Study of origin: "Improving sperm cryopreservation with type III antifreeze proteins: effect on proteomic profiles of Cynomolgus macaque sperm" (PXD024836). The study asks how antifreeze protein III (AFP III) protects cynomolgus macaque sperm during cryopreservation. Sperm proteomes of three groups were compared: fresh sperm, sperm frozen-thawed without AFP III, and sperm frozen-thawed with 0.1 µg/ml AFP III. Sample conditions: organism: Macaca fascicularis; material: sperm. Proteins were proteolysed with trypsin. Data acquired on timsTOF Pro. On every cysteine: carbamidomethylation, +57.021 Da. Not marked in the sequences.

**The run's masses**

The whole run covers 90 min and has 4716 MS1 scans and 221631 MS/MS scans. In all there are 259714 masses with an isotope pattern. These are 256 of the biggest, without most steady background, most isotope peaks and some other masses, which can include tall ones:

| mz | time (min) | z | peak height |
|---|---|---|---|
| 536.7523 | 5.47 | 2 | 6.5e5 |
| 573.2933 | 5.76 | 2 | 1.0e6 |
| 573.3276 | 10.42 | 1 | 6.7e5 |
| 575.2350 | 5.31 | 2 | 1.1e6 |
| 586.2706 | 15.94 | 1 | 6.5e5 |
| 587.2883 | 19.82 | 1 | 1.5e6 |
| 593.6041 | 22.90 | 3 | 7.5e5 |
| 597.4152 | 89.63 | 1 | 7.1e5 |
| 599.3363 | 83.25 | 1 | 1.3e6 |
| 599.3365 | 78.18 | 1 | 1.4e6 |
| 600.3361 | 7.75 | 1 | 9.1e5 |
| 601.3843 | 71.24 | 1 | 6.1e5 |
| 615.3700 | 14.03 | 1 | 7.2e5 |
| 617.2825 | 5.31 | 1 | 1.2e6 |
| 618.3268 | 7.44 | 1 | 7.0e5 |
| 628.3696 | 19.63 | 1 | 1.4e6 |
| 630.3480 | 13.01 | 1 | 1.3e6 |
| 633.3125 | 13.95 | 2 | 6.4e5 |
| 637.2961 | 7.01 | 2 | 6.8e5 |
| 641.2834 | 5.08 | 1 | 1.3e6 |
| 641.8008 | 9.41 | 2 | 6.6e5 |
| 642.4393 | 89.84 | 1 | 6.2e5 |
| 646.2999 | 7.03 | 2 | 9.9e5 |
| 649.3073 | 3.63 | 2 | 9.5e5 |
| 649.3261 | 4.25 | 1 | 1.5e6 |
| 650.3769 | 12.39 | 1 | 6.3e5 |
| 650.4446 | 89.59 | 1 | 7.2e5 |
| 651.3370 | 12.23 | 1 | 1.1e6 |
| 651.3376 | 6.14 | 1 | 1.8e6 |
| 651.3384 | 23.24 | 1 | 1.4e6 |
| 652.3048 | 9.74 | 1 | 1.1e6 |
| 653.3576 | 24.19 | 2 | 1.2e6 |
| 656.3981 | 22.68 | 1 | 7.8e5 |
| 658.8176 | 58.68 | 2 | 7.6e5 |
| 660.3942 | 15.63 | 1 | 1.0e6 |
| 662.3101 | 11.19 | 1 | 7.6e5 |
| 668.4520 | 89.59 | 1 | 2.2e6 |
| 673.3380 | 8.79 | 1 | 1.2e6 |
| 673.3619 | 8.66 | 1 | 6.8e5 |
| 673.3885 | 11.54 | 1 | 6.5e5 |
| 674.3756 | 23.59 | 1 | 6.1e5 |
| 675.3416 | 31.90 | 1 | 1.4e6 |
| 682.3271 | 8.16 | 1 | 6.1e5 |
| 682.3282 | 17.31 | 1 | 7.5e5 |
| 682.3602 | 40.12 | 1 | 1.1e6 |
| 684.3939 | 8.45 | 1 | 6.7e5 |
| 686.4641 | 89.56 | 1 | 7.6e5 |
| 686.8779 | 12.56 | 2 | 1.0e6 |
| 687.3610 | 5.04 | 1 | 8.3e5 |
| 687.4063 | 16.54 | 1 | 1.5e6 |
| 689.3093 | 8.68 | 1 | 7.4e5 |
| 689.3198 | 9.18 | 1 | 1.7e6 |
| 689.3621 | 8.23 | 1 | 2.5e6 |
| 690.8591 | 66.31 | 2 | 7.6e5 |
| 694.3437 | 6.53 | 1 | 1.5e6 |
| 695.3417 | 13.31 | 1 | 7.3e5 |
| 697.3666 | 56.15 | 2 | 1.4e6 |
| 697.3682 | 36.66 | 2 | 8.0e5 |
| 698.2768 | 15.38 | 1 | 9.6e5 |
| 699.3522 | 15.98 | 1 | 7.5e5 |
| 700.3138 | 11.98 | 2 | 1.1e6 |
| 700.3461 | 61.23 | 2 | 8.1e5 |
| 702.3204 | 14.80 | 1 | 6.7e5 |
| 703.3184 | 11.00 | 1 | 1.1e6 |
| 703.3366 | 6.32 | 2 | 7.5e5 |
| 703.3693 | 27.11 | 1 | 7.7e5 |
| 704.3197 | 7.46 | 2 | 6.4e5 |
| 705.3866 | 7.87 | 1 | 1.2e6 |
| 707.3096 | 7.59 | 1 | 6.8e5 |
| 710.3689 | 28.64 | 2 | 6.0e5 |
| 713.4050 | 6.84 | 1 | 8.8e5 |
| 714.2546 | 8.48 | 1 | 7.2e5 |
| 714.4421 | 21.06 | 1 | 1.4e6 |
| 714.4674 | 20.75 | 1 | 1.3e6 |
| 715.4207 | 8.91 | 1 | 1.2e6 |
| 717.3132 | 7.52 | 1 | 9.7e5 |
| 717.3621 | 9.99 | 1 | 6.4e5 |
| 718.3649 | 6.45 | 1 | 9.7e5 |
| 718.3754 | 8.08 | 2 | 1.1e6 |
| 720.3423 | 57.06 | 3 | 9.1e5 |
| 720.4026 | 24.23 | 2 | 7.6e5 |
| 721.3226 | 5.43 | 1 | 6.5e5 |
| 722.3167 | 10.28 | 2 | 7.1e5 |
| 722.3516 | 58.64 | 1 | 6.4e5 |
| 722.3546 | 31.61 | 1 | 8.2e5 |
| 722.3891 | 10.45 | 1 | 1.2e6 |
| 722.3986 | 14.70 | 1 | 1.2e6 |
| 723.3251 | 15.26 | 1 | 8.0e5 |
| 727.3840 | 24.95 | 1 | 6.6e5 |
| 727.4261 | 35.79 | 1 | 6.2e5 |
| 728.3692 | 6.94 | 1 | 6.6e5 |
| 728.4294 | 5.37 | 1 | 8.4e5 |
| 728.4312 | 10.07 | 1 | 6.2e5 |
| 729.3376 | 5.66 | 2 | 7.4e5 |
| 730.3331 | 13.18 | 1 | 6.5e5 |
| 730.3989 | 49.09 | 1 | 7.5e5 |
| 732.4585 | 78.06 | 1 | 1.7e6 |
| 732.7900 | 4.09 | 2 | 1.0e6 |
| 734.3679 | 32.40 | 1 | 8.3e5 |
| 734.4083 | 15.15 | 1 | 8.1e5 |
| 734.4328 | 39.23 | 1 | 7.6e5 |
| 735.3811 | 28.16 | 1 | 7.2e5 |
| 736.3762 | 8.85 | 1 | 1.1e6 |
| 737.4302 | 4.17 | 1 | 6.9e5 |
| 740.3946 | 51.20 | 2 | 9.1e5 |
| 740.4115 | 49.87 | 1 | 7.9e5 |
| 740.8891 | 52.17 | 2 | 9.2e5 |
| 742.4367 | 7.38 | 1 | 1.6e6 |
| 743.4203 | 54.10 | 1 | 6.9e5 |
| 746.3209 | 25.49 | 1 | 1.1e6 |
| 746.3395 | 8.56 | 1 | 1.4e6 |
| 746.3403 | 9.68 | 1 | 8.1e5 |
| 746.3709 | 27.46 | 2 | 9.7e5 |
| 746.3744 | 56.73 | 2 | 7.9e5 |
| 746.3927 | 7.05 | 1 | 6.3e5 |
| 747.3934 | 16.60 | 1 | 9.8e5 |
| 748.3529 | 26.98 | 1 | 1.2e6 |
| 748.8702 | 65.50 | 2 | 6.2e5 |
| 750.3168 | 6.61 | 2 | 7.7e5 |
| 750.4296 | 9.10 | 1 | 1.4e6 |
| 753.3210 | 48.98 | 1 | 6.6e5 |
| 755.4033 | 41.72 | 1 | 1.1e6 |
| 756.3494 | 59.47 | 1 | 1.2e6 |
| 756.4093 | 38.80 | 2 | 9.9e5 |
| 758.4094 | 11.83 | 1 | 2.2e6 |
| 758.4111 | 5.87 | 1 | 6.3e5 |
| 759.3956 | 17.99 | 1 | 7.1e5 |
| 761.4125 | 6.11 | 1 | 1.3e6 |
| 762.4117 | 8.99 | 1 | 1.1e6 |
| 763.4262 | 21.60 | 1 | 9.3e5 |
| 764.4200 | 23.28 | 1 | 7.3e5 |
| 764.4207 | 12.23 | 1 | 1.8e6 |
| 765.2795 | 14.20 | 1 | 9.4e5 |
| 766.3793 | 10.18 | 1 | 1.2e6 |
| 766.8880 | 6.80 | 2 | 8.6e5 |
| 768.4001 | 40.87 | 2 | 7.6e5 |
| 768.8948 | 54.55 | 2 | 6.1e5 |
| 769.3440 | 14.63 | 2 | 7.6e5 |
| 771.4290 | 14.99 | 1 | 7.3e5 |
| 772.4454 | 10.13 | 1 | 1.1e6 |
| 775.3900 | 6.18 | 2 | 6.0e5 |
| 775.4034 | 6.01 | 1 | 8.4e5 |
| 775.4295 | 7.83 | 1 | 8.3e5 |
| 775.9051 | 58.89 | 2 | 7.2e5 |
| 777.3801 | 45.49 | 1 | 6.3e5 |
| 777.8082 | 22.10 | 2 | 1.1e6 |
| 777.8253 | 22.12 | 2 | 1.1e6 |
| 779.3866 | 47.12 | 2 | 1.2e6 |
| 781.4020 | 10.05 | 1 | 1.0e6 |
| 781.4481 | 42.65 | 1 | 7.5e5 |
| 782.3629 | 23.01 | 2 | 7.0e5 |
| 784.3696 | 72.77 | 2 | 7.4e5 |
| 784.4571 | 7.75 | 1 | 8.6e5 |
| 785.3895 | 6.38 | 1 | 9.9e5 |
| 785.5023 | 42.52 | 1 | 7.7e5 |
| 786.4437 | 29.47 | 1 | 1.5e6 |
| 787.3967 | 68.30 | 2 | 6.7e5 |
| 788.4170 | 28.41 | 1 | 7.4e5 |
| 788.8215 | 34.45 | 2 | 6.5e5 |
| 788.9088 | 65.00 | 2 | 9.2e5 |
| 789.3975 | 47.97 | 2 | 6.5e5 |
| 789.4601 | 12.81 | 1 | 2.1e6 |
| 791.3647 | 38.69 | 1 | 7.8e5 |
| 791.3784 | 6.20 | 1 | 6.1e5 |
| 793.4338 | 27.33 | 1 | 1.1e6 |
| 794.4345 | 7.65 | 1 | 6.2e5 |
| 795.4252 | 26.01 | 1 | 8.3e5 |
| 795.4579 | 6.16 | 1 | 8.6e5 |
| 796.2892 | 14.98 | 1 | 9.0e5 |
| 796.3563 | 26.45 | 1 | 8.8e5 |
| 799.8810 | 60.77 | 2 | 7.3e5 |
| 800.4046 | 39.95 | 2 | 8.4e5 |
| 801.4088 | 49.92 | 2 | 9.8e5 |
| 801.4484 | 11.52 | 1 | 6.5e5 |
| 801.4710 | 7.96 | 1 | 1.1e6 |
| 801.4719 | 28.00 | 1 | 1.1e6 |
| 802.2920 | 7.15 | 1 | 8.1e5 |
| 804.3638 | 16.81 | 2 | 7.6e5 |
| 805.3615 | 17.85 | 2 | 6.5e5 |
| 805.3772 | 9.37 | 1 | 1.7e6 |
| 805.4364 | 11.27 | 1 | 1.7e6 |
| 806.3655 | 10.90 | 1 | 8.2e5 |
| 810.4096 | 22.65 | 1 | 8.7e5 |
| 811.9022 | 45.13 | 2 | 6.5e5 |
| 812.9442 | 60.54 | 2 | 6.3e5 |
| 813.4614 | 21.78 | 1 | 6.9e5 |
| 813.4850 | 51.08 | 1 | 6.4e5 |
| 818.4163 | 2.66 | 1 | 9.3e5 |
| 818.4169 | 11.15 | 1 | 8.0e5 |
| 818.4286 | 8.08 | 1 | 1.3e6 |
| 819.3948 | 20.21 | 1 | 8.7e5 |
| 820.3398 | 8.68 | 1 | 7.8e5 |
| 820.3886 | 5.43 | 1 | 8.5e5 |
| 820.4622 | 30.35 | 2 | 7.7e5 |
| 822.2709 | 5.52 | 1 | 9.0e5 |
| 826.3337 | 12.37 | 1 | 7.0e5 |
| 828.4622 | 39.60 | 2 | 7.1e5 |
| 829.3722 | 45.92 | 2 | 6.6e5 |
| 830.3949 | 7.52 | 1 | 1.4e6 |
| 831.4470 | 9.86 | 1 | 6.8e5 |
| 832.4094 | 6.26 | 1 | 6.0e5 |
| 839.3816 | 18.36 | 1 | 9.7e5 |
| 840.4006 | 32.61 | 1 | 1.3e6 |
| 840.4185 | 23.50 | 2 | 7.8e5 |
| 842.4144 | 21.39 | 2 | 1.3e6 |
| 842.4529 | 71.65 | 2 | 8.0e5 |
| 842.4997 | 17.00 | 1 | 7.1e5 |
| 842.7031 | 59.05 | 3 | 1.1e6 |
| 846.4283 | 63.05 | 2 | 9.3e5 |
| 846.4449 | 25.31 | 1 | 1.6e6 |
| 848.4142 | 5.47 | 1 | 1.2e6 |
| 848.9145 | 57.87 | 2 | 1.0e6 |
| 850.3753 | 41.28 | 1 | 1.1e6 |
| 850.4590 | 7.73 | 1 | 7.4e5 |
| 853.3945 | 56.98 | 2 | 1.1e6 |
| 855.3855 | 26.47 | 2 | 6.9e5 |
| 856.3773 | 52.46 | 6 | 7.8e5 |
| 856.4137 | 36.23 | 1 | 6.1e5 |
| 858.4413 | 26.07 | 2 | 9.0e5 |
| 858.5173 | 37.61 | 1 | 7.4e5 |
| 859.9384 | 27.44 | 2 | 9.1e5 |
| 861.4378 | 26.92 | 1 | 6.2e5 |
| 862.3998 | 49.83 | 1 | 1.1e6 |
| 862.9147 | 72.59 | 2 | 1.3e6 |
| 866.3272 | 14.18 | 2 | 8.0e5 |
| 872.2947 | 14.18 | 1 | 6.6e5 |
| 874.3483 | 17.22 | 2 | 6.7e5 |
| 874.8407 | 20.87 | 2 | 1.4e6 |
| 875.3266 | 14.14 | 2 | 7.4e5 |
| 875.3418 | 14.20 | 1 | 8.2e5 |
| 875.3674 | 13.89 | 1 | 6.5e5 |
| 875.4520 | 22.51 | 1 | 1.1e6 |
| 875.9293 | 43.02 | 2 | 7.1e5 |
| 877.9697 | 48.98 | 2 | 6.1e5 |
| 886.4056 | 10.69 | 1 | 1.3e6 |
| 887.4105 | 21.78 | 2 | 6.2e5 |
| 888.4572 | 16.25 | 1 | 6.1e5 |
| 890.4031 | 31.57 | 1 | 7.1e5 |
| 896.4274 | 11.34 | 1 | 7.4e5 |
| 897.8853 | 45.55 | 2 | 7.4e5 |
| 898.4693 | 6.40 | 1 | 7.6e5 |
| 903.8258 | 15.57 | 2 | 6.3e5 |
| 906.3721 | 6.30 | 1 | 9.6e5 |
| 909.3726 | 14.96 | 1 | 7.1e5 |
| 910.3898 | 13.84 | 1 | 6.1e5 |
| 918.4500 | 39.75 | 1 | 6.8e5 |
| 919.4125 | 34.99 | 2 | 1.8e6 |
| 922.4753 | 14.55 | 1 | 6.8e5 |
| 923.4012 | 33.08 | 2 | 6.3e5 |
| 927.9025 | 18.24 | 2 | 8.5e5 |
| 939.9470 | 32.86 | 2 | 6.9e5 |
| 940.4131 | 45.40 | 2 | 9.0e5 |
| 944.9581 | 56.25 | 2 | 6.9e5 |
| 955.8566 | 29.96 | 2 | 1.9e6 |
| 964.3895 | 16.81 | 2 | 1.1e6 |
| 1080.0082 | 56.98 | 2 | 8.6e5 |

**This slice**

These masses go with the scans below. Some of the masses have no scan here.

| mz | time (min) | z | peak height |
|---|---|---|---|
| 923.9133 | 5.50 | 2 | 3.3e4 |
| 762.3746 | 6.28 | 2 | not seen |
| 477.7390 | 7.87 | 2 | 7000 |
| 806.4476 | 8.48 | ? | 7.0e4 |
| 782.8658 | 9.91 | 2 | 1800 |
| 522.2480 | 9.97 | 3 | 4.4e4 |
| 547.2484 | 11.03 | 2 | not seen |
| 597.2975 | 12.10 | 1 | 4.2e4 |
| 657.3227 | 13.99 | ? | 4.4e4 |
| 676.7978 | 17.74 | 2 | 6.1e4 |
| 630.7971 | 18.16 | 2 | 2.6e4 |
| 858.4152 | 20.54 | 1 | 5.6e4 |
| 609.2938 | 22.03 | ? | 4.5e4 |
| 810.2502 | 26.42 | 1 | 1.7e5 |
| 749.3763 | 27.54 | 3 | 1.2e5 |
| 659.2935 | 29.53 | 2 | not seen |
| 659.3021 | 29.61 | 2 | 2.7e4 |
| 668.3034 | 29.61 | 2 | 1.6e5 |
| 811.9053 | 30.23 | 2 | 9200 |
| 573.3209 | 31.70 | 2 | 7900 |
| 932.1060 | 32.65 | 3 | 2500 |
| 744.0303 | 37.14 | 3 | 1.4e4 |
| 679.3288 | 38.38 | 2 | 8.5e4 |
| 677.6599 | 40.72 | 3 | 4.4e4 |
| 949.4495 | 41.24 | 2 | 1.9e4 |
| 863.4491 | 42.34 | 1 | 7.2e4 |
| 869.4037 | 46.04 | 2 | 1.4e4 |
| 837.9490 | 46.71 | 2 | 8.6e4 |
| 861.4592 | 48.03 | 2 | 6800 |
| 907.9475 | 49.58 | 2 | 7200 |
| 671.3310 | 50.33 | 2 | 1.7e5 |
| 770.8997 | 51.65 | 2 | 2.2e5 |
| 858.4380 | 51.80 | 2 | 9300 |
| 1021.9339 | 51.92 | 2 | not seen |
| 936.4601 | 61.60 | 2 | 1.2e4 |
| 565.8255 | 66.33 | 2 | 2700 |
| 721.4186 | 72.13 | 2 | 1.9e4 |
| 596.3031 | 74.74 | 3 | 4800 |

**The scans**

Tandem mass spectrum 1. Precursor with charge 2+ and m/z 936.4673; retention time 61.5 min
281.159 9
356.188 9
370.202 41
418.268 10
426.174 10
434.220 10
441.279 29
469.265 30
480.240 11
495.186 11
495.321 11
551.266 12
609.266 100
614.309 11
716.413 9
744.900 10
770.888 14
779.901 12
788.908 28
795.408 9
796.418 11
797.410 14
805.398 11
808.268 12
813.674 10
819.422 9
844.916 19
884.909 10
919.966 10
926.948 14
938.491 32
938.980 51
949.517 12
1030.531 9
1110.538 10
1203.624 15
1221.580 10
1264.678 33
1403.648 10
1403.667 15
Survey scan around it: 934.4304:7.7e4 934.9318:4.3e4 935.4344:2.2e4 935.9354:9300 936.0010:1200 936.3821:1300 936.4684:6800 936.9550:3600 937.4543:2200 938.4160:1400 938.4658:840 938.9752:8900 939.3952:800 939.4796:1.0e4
Fragment ions: 281.159 b3-H2O, 356.188 internal QGAV, 370.202 b4, 495.186 y4-NH3, 609.266 y5, 744.900 b14++, 779.901 b15-NH3++, 949.517 b9, 1403.667 y12
Match: LQGAVPFVHTNVPQSMF (confidence 85%)

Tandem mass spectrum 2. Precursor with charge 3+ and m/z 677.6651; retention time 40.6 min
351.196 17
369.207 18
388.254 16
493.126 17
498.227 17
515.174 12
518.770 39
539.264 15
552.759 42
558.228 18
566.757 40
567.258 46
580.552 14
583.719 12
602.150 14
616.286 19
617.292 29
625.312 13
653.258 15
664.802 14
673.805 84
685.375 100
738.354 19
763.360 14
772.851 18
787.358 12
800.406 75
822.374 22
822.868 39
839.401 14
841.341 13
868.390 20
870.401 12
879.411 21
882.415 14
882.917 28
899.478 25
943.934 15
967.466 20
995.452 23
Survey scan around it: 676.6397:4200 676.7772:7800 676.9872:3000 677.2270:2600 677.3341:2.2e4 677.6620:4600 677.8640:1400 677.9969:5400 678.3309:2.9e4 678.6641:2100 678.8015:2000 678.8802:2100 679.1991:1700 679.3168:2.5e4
Fragment ions: 351.196 b4-H2O, 369.207 b4, 388.254 y3, 498.227 b9++, 518.770 y9++, 566.757 b10++, 567.258 b10++ M+1, 616.286 b11++, 664.802 b12-H2O++, 673.805 b12++, 685.375 y6, 738.354 b7, 763.360 y13++, 800.406 y7, 822.374 b15++, 870.401 b16-NH3++, 882.415 y15++, 882.917 y15++ M+1, 899.478 y8, 967.466 y17++, 995.452 b9
Match: PGLTHTMEQHVDPEALQK (confidence 99%)

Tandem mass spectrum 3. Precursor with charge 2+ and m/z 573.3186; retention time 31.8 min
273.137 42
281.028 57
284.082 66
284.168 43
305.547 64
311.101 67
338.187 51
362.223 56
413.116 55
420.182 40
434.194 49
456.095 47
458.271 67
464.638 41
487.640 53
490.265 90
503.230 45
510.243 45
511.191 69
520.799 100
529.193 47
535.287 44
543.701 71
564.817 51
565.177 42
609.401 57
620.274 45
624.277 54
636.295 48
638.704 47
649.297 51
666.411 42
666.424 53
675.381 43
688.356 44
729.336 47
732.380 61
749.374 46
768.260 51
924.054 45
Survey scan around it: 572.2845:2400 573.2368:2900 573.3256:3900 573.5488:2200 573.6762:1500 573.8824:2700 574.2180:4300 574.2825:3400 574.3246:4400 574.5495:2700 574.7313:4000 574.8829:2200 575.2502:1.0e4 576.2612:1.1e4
Fragment ions: 284.168 y2, 564.817 precursor-NH3++, 609.401 y5, 666.424 y6, 732.380 b7-NH3
Match: DVQHGVLIHK (confidence 45%)

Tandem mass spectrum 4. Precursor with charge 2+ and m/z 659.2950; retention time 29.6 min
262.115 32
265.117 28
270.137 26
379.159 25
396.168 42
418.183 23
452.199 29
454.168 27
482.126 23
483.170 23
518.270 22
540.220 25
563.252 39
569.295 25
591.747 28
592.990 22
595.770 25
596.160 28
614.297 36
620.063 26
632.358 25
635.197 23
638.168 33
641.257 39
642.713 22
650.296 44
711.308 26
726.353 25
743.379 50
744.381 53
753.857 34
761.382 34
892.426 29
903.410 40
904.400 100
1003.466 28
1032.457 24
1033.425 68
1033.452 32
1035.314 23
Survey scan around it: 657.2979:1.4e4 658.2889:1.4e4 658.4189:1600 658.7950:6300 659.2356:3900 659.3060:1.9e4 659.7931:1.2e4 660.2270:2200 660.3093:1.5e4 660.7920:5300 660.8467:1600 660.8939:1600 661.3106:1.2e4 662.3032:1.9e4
Fragment ions: 632.358 y5, 650.296 precursor-H2O++, 726.353 y6-NH3, 743.379 y6, 903.410 y7, 1032.457 y8
Match: EGVECE[Dehydrated]VINMR (confidence 40%)

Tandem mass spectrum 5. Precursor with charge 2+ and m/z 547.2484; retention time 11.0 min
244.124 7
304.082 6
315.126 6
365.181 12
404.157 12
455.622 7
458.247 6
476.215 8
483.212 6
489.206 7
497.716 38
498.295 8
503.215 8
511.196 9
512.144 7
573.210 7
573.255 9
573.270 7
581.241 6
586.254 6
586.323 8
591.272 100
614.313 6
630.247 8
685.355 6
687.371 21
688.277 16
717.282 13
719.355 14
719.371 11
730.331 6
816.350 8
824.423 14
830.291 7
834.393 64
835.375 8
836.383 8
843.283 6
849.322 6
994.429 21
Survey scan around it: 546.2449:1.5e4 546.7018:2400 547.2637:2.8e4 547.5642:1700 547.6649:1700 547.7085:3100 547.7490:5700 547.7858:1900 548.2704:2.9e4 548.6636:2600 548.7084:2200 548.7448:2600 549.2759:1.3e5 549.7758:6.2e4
Fragment ions: 365.181 y3, 404.157 internal CDK, 476.215 y4-H2O, 489.206 y8-NH3++, 497.716 y8++, 573.270 y5-H2O, 591.272 y5, 719.371 y6, 816.350 b7, 834.393 y7, 994.429 y8
Match: VCDKPESMK (confidence 99%)

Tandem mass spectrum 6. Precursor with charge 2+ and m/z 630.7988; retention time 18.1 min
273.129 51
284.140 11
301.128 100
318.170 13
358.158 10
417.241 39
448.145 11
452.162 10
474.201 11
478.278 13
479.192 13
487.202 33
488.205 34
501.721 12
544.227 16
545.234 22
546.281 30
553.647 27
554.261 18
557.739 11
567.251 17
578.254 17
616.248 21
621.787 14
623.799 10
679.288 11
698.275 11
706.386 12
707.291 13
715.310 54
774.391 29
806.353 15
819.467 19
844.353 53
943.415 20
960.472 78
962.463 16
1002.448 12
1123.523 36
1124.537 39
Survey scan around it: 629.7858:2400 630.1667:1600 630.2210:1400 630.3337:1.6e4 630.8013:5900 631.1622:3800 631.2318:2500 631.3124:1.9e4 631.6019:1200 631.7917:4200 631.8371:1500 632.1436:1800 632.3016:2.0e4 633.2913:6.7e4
Fragment ions: 273.129 a2, 301.128 b2, 318.170 y3, 358.158 b5++, 417.241 y4, 487.202 b3, 546.281 y5, 557.739 b9++, 578.254 internal YWEV, 616.248 b4, 621.787 precursor-H2O++, 715.310 b5, 774.391 y7, 844.353 b6, 943.415 b7, 960.472 y8, 1123.523 y9
Match: HYWEVEVGNK (confidence 99%)

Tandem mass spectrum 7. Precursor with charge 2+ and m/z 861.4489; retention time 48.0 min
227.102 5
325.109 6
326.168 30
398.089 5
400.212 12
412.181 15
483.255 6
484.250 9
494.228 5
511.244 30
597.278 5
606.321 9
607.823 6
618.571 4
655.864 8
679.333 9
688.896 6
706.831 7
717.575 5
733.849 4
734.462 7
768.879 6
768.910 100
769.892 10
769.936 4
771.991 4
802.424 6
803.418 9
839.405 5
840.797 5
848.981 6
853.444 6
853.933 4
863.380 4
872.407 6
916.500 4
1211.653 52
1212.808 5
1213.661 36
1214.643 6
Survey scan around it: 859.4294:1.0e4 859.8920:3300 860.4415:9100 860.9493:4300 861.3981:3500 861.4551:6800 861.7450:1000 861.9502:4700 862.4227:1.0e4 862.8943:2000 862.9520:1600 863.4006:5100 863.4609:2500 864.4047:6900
Fragment ions: 227.102 internal PE, 326.168 internal PEV, 412.181 b4, 483.255 a5, 511.244 b5, 655.864 y13++, 679.333 b7, 768.910 y15++, 802.424 y8, 1211.653 y12
Match: GQPEVPAQLLDAEGAVK (confidence 90%)

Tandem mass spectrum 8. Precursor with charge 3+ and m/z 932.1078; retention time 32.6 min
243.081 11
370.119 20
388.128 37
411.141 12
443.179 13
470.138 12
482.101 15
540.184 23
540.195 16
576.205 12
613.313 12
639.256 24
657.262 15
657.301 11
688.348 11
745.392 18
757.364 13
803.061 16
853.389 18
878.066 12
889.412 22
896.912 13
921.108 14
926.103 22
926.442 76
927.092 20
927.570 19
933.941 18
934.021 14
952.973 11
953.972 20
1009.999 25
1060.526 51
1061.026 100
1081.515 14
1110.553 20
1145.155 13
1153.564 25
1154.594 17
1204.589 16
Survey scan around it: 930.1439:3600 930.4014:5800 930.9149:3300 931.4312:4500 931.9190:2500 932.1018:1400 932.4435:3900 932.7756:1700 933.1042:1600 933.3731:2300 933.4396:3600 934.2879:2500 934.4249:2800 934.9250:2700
Fragment ions: 370.119 b3-H2O, 388.128 b3, 576.205 b5, 657.262 b6-H2O, 745.392 y7, 803.061 y22+++, 889.412 b8, 896.912 b16++, 926.103 precursor-H2O+++, 926.442 precursor-NH3+++, 1009.999 y18++, 1060.526 y19++, 1061.026 y19++ M+1, 1153.564 y21++
Match: EEETSVTILDSSEEDKEKEEVAAVK (confidence 90%)

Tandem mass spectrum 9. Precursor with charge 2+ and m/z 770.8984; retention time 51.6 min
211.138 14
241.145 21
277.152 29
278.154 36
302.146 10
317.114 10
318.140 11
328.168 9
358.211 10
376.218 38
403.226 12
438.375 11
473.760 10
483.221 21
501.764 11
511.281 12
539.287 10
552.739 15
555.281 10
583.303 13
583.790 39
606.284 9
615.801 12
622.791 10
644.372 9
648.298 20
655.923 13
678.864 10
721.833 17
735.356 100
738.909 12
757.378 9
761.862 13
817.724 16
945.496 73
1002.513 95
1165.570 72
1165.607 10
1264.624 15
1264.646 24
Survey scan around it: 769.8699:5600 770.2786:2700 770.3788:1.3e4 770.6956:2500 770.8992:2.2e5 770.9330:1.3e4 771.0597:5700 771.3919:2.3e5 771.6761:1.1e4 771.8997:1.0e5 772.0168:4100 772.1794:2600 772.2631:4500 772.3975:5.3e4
Fragment ions: 277.152 b2, 318.140 internal YGP, 358.211 b3-H2O, 376.218 b3, 483.221 internal YVYG, 501.764 y9++, 539.287 b4, 583.303 y10++, 735.356 y6, 945.496 y8, 1002.513 y9, 1165.607 y10, 1264.646 y11
Match: LYVYGPLPQTFDK (confidence 90%)

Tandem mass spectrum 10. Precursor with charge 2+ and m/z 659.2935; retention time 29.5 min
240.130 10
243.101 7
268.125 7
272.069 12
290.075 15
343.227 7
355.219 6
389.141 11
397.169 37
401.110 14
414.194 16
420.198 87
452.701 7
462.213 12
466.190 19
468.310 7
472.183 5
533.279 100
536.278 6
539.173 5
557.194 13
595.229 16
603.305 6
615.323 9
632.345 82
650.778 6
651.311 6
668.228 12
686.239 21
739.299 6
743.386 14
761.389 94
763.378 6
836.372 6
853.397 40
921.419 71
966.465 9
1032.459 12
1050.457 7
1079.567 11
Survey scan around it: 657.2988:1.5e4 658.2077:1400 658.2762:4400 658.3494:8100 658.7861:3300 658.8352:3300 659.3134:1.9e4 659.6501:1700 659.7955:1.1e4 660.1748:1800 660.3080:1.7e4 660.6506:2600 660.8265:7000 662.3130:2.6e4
Fragment ions: 240.130 a3, 268.125 b3, 272.069 internal EC-H2O, 290.075 internal EC, 397.169 b4, 420.198 y3, 452.701 y7-NH3++, 533.279 y4, 557.194 b5, 615.323 y5-NH3, 632.345 y5, 650.778 precursor-NH3++, 668.228 b6-H2O, 686.239 b6, 743.386 y6-H2O, 761.389 y6, 921.419 y7, 1032.459 y8-H2O, 1050.457 y8
Match: E[Dehydrated]GVECEVINMR (confidence 70%) or EGVE[Dehydrated]CEVINMR (confidence 15%)

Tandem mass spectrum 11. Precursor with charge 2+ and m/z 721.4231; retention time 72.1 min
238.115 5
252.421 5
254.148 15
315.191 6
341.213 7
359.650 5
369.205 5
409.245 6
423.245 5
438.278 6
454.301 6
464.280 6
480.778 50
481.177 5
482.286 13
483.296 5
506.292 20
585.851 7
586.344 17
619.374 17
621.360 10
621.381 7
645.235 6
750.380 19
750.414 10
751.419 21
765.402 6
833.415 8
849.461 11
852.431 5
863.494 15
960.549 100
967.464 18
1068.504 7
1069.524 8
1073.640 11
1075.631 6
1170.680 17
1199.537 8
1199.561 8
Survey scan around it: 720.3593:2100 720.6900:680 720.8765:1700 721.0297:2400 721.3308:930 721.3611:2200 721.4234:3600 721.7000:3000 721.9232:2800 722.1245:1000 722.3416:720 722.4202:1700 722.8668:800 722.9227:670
Fragment ions: 438.278 b5, 863.494 b10, 960.549 b11, 1073.640 b12, 1075.631 y11, 1170.680 b13
Match: VVPAAGTVPAPLPPR (confidence 90%)

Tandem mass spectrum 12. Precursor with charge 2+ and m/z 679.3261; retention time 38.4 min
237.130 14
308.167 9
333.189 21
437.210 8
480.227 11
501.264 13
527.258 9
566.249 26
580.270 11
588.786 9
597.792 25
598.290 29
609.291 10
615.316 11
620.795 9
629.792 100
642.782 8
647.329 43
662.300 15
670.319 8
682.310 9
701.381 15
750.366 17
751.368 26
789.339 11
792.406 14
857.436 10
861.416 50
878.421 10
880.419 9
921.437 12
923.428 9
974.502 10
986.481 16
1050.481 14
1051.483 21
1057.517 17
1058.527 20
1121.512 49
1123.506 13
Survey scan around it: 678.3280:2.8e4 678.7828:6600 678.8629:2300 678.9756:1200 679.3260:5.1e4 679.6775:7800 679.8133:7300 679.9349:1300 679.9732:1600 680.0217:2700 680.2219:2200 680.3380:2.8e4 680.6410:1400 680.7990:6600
Fragment ions: 237.130 b2, 308.167 b3, 333.189 y2, 437.210 b4, 480.227 y3, 566.249 b5, 597.792 y10-CH4SO++, 598.290 y10-CH4SO++ M+1, 615.316 y5-CH4SO, 620.795 y10-H2O++, 629.792 y10++, 647.329 precursor-CH4SO++, 662.300 y5-NH3, 670.319 precursor-H2O++, 750.366 b7, 792.406 y6, 857.436 y7-CH4SO, 861.416 b8-NH3, 878.421 b8, 921.437 y7, 986.481 y8-CH4SO, 1050.481 y8, 1057.517 y9-CH4SO, 1058.527 y9-CH4SO M+1, 1121.512 y9
Match: VHAEELAQM[Oxidation]WK (confidence 99%)

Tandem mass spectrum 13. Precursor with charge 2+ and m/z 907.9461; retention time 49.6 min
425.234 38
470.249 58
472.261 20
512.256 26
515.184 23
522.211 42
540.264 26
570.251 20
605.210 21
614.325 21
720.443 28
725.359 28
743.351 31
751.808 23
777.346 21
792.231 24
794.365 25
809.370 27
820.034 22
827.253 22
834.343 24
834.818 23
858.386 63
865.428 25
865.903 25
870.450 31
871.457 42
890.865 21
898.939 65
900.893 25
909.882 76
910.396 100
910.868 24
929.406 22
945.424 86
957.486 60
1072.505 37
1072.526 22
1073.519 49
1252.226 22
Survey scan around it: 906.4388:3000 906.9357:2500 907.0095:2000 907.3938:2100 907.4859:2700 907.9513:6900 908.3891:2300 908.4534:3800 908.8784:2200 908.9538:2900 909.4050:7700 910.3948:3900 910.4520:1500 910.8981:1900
Fragment ions: 470.249 y9-H2O++, 540.264 b5-NH3, 725.359 b6-H2O, 858.386 b7, 898.939 precursor-H2O++, 945.424 b8, 957.486 y9, 1072.526 y10
Match: LNLESWDSPGTETPIR (confidence 60%)

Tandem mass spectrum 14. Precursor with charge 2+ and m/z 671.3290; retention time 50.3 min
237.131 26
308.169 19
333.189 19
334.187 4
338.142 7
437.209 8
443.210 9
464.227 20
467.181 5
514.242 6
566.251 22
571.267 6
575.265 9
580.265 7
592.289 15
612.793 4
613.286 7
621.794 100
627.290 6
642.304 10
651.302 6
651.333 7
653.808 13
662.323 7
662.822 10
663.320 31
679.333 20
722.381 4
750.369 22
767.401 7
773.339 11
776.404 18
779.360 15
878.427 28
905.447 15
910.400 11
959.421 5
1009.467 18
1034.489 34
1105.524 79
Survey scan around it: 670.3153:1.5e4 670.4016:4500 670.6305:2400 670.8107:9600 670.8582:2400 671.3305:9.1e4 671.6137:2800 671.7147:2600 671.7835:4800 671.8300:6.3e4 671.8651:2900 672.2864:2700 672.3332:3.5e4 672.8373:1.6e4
Compared with scan 12, the neutral mass is about 15.99 Da lighter. Recurring here: scan 12's b2, b3, b4, b5, b7, b8 and y2. Shifted by that mass: that scan's y3 to 464.227, y6 to 776.404, y7 to 905.447, y8 to 1034.489, y9 to 1105.524.
Fragment ions: 237.131 b2, 308.169 b3, 333.189 y2, 338.142 internal HAE, 437.209 b4, 443.210 internal AEEL, 464.227 y3, 467.181 internal HAEE, 566.251 b5, 575.265 y4-NH3, 592.289 y4, 612.793 y10-H2O++, 613.286 y10-NH3++, 621.794 y10++, 662.323 precursor-H2O++, 662.822 precursor-H2O++ M+1, 663.320 y5, 679.333 b6, 722.381 a7, 750.369 b7, 776.404 y6, 878.427 b8, 905.447 y7, 1009.467 b9, 1034.489 y8, 1105.524 y9
Match: VHAEELAQMWK (confidence 99%)

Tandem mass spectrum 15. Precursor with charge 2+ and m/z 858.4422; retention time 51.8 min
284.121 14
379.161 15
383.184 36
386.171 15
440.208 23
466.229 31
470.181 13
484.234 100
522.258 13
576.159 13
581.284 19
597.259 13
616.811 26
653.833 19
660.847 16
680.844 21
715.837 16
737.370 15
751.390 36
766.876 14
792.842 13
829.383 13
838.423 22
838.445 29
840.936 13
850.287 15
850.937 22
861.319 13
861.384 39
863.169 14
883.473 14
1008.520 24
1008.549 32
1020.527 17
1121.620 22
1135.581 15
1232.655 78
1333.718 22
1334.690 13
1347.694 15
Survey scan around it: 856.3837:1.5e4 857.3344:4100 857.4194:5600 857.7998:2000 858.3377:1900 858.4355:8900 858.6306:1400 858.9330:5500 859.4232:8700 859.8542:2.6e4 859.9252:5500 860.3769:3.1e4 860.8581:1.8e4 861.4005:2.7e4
Fragment ions: 284.121 b3, 383.184 b4, 466.229 b5-H2O, 484.234 b5, 581.284 b6, 751.390 b8, 838.423 b9, 1135.581 y10, 1232.655 y11, 1333.718 y12
Match: PGEVTPGLSQVEYALR (confidence 90%)

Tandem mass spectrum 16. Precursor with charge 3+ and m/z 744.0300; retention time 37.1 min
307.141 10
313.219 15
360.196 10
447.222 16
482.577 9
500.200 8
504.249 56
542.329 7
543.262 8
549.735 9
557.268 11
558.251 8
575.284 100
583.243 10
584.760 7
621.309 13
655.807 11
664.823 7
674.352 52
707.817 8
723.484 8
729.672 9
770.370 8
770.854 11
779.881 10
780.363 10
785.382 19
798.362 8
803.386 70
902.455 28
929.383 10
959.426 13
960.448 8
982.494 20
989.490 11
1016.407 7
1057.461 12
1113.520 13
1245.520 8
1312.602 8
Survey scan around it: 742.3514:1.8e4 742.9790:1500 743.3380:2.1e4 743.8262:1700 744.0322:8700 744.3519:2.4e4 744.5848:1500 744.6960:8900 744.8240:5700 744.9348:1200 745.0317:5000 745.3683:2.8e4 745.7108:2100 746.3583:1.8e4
Fragment ions: 313.219 b3, 360.196 y4, 447.222 y5, 504.249 y6, 557.268 b10++, 558.251 y7-NH3, 575.284 y7, 621.309 b11++, 655.807 b12-H2O++, 664.823 b12++, 674.352 y8, 770.370 b14-NH3++, 785.382 y9-H2O, 803.386 y9, 902.455 y10, 959.426 y19++, 982.494 b9, 989.490 y11, 1113.520 b10
Match: ALKPPCDLSMQSVEVAGSGGAR (confidence 99%)

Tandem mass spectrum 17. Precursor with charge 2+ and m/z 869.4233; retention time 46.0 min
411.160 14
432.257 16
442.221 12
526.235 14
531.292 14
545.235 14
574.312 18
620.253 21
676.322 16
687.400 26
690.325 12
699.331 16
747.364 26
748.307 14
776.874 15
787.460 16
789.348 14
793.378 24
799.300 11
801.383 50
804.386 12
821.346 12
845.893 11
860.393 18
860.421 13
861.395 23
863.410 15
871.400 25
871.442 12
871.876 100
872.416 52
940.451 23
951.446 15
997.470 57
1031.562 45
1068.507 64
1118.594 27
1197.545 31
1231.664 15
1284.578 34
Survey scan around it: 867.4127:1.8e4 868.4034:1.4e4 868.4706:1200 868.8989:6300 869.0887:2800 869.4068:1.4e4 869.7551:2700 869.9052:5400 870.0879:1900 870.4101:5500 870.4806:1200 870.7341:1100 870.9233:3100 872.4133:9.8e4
Fragment ions: 574.312 y5, 620.253 b5, 687.400 y6, 860.421 precursor-H2O++, 1031.562 y10, 1118.594 y11, 1231.664 y12
Match: VSCCLSGTSVINELAK (confidence 90%)

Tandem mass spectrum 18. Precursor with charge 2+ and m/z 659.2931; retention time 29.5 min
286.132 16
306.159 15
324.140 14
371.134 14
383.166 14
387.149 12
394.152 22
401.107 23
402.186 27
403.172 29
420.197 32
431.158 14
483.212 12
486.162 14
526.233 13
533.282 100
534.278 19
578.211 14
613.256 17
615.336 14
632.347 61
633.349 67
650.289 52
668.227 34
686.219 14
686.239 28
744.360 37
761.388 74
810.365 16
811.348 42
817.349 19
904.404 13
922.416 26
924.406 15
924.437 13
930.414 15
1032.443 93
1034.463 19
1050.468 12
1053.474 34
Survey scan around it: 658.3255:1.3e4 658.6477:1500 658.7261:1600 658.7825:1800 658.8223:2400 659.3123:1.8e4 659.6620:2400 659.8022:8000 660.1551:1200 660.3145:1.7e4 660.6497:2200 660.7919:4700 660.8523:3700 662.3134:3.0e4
Fragment ions: 306.159 y2, 402.186 y3-H2O, 403.172 y3-NH3, 420.197 y3, 533.282 y4, 615.336 y5-NH3, 632.347 y5, 650.289 precursor-H2O++, 668.227 b6-H2O, 686.239 b6, 744.360 y6-NH3, 761.388 y6, 904.404 y7-NH3, 1032.443 y8-H2O, 1050.468 y8
Match: [Glu->pyro-Glu]-EGVECEVINMR (confidence 70%)

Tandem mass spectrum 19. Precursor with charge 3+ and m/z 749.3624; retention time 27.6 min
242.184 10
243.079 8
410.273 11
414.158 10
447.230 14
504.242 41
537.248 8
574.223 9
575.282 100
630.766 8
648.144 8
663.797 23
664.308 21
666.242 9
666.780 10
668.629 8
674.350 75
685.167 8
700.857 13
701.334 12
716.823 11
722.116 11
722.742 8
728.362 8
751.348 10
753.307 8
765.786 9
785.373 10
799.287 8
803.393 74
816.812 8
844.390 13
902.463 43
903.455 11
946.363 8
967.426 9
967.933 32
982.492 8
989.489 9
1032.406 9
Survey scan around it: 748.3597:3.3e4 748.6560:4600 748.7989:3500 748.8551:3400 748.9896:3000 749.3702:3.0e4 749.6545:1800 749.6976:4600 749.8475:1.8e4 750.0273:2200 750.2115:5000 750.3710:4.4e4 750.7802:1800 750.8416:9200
Compared with scan 16, this peptide measures about 16.00 Da heavier. Recurring here: scan 16's b9, y5, y6, y7, y8, y9, y10 and y11. Moved by the same mass, divided by the ion's charge: that scan's y19++ to 967.426.
Fragment ions: 242.184 internal LK, 410.273 b4, 447.230 y5, 504.242 y6, 575.282 y7, 663.797 b12-H2O++, 674.350 y8, 785.373 y9-H2O, 803.393 y9, 902.463 y10, 967.426 y19++, 982.492 b9, 989.489 y11
Match: ALKPPCDLSM[Oxidation]QSVEVAGSGGAR (confidence 90%)

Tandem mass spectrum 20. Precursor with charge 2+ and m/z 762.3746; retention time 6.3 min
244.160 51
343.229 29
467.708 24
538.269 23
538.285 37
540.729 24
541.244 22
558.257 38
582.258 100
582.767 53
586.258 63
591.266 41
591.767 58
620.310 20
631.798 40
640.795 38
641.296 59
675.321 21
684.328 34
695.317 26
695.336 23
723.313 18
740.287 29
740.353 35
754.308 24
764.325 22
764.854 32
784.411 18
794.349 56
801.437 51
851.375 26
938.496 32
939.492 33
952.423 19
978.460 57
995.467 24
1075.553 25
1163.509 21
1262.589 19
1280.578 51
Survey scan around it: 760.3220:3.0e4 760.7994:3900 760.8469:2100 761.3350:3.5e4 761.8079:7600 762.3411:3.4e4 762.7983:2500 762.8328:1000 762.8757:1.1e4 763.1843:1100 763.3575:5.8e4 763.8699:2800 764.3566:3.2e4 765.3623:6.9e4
Fragment ions: 244.160 y2, 343.229 y3, 467.708 b9-H2O++, 538.285 y10++, 558.257 a5, 582.258 b11-H2O++, 586.258 b5, 591.266 b11++, 591.767 b11++ M+1, 631.798 b12-H2O++, 640.795 b12++, 641.296 b12++ M+1, 675.321 y12-H2O++, 684.328 y12++, 695.317 a6, 723.313 b6, 784.411 y8-NH3, 794.349 b7, 801.437 y8, 851.375 b8, 938.496 y9, 939.492 y9 M+1, 952.423 b9, 1075.553 y10, 1163.509 b11-H2O, 1262.589 b12-H2O, 1280.578 b12
Match: GVEYHHAGTQTVPK (confidence 99%)

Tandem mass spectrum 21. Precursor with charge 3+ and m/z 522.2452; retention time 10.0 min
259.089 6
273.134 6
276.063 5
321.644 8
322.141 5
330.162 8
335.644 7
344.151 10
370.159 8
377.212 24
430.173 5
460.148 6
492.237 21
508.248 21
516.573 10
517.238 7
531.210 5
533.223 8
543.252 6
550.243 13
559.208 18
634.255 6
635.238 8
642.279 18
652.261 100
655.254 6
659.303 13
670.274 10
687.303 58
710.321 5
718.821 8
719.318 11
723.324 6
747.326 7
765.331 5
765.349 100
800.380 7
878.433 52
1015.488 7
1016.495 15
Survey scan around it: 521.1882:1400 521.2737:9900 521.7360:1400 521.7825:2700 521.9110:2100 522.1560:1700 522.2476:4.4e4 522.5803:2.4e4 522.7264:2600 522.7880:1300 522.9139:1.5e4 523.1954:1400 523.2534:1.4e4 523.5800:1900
Fragment ions: 259.089 internal EE, 276.063 internal CD, 335.644 b5-NH3++, 344.151 b5++, 370.159 b3-NH3, 377.212 y3, 492.237 y4, 508.248 y8++, 516.573 precursor-NH3+++, 533.223 b4-NH3, 543.252 internal EYHI, 550.243 b4, 559.208 internal EEYH, 634.255 y5-H2O, 635.238 y5-NH3, 652.261 y5, 670.274 b5-NH3, 687.303 b5, 718.821 y11++, 719.318 y11++ M+1, 765.349 y6, 800.380 b6, 878.433 y7, 1015.488 y8
Match: KEEYHILCDTTR (confidence 99%)

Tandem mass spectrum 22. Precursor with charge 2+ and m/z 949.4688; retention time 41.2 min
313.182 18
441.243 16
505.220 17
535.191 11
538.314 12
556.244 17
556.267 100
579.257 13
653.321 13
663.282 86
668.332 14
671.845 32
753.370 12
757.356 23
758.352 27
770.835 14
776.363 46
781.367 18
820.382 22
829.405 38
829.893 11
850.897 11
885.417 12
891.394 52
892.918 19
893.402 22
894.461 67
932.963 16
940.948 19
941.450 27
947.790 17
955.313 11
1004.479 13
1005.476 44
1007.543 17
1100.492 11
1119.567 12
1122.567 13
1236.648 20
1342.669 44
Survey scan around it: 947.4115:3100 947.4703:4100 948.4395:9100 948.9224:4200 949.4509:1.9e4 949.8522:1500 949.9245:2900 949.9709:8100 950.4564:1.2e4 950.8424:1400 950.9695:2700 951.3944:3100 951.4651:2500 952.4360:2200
Fragment ions: 313.182 b3, 441.243 b4, 505.220 y4, 556.267 b5, 653.321 b6, 663.282 y6, 671.845 y12++, 758.352 y7-H2O, 776.363 y7, 781.367 b7, 820.382 y15-NH3++, 891.394 y8, 892.918 y16++, 894.461 b8, 940.948 precursor-NH3++, 941.450 precursor-NH3++ M+1, 1004.479 y9, 1007.543 b9, 1122.567 b10, 1342.669 y12
Match: LQAQDPQILDISADQDK (confidence 99%)

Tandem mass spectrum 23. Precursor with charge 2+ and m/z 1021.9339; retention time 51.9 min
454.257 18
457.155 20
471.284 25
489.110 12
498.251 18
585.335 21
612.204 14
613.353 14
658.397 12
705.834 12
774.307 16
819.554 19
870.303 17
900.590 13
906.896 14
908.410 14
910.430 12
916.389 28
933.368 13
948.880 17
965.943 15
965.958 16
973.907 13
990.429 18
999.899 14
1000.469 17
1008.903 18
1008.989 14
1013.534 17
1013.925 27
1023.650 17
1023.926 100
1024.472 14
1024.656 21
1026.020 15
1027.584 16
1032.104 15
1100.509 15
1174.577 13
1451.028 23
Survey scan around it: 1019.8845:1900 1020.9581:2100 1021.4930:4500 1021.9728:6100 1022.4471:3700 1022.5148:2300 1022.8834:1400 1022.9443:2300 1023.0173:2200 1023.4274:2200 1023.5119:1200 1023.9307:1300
Fragment ions: 454.257 y4-NH3, 471.284 y4, 585.335 y5, 870.303 b7, 916.389 y15++
Match: PNMCGM[Oxidation]YCSDLLNPNLK (confidence 40%) or PNM[Oxidation]CGMYCSDLLNPNLK (confidence 30%)

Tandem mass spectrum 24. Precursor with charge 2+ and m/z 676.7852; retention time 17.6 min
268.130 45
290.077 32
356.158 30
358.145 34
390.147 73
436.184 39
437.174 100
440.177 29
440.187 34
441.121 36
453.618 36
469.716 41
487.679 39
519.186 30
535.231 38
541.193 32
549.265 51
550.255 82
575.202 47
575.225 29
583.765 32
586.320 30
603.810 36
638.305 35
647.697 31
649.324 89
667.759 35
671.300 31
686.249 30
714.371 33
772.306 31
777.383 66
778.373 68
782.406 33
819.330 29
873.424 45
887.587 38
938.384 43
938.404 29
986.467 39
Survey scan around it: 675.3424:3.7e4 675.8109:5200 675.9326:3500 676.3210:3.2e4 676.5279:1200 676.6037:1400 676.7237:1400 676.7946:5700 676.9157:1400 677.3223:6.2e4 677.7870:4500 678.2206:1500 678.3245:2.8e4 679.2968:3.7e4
Fragment ions: 268.130 b3-H2O, 437.174 y3, 469.716 y7++, 550.255 y4, 575.202 b5, 583.765 y9++, 649.324 y5, 686.249 b6-H2O, 714.371 y6-CH4SO, 778.373 y6, 938.404 y7
Match: EGVECEVIN[Deamidated]M[Oxidation]R (confidence 99%)

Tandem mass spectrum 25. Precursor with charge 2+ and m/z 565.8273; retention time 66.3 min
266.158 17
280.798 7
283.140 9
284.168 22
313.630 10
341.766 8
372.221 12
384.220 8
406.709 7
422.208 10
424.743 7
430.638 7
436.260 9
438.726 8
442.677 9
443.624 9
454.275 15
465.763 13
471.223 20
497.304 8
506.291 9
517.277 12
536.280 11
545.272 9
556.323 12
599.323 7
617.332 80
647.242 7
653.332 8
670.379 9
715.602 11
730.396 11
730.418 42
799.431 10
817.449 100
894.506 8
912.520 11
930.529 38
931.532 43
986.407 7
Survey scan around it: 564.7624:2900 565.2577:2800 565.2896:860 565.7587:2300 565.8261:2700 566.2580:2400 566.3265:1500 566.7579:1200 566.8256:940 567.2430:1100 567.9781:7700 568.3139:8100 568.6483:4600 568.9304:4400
Fragment ions: 266.158 y2-H2O, 284.168 y2, 436.260 y4-H2O, 454.275 y4, 617.332 y5, 730.418 y6, 799.431 y7-H2O, 817.449 y7, 912.520 y8-H2O, 930.529 y8, 931.532 y8 M+1
Match: SLLSLYGIHK (confidence 99%)

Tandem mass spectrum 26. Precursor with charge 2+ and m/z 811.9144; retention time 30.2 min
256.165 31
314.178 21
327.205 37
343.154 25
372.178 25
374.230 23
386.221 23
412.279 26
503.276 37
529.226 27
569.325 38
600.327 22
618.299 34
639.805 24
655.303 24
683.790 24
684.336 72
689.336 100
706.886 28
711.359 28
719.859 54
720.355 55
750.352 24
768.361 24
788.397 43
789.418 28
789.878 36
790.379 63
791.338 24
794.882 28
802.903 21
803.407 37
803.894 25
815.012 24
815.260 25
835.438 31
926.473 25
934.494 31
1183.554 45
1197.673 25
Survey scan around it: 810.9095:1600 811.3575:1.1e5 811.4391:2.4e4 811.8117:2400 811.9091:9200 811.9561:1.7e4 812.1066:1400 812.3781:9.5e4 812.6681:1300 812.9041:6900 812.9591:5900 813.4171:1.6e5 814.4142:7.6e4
Fragment ions: 256.165 b3, 327.205 b4, 374.230 y3, 503.276 y4, 569.325 b6, 618.299 y5, 639.805 y11-H2O++, 684.336 y12++, 689.336 y6, 711.359 y13-NH3++, 719.859 y13++, 720.355 y13++ M+1, 788.397 y7, 802.903 precursor-H2O++, 803.407 precursor-NH3++, 835.438 b8, 934.494 b9, 1183.554 y10
Match: ALAALEEHVADENLK (confidence 99%)

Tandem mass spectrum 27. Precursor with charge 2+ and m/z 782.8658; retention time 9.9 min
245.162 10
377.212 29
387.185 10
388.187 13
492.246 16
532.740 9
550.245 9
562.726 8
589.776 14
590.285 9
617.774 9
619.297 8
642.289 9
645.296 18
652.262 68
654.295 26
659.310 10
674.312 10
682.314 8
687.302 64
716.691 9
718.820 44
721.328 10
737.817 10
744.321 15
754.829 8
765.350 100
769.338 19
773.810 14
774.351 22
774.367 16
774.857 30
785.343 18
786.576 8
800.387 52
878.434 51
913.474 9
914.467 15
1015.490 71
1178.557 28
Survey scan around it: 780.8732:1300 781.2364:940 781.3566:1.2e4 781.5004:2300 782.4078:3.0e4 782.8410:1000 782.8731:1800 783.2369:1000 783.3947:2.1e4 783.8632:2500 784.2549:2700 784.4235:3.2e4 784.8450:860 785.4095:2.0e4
Same neutral mass as scan 21, in a different charge state and at about the same time. Shared peaks include scan 21's b6, y3, y4, y5, y6, y7, y8 and y11++.
Fragment ions: 377.212 y3, 387.185 b3, 492.246 y4, 550.245 b4, 589.776 y9++, 645.296 b10++, 652.262 y5, 654.295 y10++, 659.310 a5, 687.302 b5, 718.820 y11++, 765.350 y6, 774.367 precursor-NH3++, 800.387 b6, 878.434 y7, 913.474 b7, 1015.490 y8, 1178.557 y9
Match: KEEYHILCDTTR (confidence 99%)

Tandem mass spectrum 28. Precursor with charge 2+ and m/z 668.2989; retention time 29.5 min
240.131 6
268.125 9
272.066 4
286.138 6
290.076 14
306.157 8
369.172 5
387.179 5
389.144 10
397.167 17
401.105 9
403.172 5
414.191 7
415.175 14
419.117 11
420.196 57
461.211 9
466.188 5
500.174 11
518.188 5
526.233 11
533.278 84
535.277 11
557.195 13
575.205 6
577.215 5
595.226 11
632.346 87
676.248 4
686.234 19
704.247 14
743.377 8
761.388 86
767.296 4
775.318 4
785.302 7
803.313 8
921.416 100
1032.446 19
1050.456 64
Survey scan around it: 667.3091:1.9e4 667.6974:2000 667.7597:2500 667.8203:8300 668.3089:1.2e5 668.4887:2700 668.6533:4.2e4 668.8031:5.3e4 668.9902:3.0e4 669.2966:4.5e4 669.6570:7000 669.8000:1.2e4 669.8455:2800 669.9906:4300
Relative to scan 24, this peptide measures about 16.97 Da lighter. The peaks in common include scan 24's b5. Moved by the same mass: scan 24's y3 to 420.196, y4 to 533.278, y5 to 632.346, y6 to 761.388, y7 to 921.416.
Fragment ions: 268.125 b3-H2O, 272.066 internal EC-H2O, 286.138 b3, 290.076 internal EC, 306.157 y2, 389.144 internal VEC, 397.167 b4-H2O, 401.105 internal ECE-H2O, 403.172 y3-NH3, 415.175 b4, 419.117 internal ECE, 420.196 y3, 461.211 y7++, 518.188 internal VECE, 533.278 y4, 557.195 b5-H2O, 575.205 b5, 632.346 y5, 676.248 a6, 686.234 b6-H2O, 704.247 b6, 743.377 y6-H2O, 761.388 y6, 775.318 a7, 785.302 b7-H2O, 803.313 b7, 921.416 y7, 1032.446 y8-H2O, 1050.456 y8
Match: EGVECEVINMR (confidence 99%)

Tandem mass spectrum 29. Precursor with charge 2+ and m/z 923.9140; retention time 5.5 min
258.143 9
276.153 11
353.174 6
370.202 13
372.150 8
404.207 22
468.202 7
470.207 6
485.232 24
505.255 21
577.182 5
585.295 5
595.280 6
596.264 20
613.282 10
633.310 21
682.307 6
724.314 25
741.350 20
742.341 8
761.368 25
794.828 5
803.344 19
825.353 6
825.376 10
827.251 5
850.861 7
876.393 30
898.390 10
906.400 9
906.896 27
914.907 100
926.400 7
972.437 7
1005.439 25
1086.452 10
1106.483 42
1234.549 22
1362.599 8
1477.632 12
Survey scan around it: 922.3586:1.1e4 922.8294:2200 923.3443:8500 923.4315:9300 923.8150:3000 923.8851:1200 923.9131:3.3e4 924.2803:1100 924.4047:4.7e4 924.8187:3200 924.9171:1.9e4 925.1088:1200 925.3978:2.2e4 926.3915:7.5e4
Fragment ions: 258.143 y2-H2O, 276.153 y2, 353.174 b3-NH3, 370.202 b3, 372.150 internal QDQ, 404.207 y3, 468.202 b4-NH3, 485.232 b4, 505.255 y4, 585.295 a5, 595.280 b5-H2O, 596.264 b5-NH3, 613.282 b5, 633.310 y5, 724.314 b6-NH3, 741.350 b6, 761.368 y6, 794.828 y13-NH3++, 803.344 y13++, 825.376 b7-NH3, 876.393 y7, 914.907 precursor-H2O++, 1005.439 y8, 1086.452 b9, 1106.483 y9, 1234.549 y10, 1362.599 y11, 1477.632 y12
Match: QIQDQQTEDQQTQEK (confidence 99%)

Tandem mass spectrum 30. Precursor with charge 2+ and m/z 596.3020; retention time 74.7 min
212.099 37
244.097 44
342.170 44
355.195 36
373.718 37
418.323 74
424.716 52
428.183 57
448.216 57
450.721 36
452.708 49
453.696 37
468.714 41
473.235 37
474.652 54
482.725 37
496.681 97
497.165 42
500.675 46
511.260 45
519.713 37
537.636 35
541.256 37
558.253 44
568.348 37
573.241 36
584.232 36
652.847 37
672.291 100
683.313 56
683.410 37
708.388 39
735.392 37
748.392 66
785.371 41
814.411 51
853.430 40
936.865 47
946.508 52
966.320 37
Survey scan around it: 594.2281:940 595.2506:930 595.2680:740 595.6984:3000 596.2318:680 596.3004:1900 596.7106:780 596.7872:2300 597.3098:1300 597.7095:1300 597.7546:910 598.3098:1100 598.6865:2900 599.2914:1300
Fragment ions: 541.256 b5, 672.291 b6, 748.392 y6, 785.371 b7
Match: LNTDPMLLQF (confidence 45%)

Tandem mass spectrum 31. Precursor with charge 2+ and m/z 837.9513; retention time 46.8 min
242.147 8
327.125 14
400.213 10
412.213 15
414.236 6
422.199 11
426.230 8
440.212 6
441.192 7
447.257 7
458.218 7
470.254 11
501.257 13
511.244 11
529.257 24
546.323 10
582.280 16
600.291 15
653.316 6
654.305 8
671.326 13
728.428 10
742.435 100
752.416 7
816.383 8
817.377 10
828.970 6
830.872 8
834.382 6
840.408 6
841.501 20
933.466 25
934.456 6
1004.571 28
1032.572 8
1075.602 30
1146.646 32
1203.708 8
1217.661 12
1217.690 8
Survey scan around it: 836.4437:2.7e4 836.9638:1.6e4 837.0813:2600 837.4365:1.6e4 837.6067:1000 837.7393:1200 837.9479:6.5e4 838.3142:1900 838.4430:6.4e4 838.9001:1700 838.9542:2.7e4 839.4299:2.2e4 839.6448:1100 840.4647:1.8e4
Fragment ions: 327.125 b3-H2O, 400.213 internal QSLA, 440.212 b4-H2O, 441.192 b4-NH3, 447.257 y4, 458.218 b4, 511.244 b5-H2O, 529.257 b5, 546.323 y5, 582.280 b6-H2O, 600.291 b6, 653.316 b7-H2O, 654.305 b7-NH3, 671.326 b7, 742.435 y7, 816.383 b8-H2O, 817.377 b8-NH3, 834.382 b8, 841.501 y8, 933.466 b9, 1004.571 y9, 1075.602 y10, 1146.646 y11, 1217.690 y12
Match: EQSLAAAYVPVVVNSK (confidence 99%)

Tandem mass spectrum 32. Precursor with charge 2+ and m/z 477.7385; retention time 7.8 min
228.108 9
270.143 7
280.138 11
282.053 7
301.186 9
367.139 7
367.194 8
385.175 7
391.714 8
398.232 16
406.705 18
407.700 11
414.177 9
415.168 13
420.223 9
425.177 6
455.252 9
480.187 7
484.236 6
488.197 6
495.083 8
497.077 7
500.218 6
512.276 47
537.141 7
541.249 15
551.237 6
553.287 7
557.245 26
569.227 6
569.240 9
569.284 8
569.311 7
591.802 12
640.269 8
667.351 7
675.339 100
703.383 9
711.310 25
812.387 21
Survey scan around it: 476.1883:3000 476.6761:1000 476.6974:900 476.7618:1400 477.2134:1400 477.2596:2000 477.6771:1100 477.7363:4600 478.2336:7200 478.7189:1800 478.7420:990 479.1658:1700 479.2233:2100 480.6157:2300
Fragment ions: 280.138 b3, 301.186 y3, 398.232 y4, 406.705 y8++, 415.168 internal HYGG, 455.252 y5, 500.218 b5, 512.276 y6, 557.245 b6, 675.339 y7, 711.310 b8, 812.387 y8
Match: AAHYGGPGPK (confidence 99%)

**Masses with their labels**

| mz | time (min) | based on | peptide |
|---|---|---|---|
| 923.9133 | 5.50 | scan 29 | QIQDQQTEDQQTQEK |
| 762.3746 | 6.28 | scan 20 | GVEYHHAGTQTVPK |
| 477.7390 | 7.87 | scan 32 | AAHYGGPGPK |
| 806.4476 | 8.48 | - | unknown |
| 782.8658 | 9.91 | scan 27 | KEEYHILCDTTR |
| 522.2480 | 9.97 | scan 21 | KEEYHILCDTTR |
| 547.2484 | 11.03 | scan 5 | VCDKPESMK |
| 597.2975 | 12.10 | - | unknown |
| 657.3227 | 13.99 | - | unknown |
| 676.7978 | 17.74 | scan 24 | EGVECEVIN[Deamidated]M[Oxidation]R |
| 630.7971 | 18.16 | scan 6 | HYWEVEVGNK |
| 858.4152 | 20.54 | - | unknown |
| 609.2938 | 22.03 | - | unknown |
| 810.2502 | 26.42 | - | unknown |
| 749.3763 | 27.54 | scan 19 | ALKPPCDLSM[Oxidation]QSVEVAGSGGAR |
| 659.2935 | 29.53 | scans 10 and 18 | E[Dehydrated]GVECEVINMR (site uncertain) |
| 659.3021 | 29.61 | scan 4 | EGVECE[Dehydrated]VINMR (only a guess) |
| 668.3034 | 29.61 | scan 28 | EGVECEVINMR |
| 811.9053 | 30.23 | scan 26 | ALAALEEHVADENLK |
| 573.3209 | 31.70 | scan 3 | DVQHGVLIHK (only a guess) |
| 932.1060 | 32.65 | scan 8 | EEETSVTILDSSEEDKEKEEVAAVK |
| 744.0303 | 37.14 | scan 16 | ALKPPCDLSMQSVEVAGSGGAR |
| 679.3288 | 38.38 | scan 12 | VHAEELAQM[Oxidation]WK |
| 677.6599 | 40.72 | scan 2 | PGLTHTMEQHVDPEALQK |
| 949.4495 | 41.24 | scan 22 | LQAQDPQILDISADQDK |
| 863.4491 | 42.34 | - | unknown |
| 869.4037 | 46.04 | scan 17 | VSCCLSGTSVINELAK |
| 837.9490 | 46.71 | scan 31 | EQSLAAAYVPVVVNSK |
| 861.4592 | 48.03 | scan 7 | GQPEVPAQLLDAEGAVK |
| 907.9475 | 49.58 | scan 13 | LNLESWDSPGTETPIR (uncertain) |
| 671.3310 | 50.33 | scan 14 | VHAEELAQMWK |
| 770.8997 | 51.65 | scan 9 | LYVYGPLPQTFDK |
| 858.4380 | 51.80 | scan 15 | PGEVTPGLSQVEYALR |
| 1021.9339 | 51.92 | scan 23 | PNMCGM[Oxidation]YCSDLLNPNLK (only a guess) |
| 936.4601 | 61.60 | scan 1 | LQGAVPFVHTNVPQSMF |
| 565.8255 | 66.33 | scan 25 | SLLSLYGIHK |
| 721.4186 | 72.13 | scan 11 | VVPAAGTVPAPLPPR |
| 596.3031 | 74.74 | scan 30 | LNTDPMLLQF (only a guess) |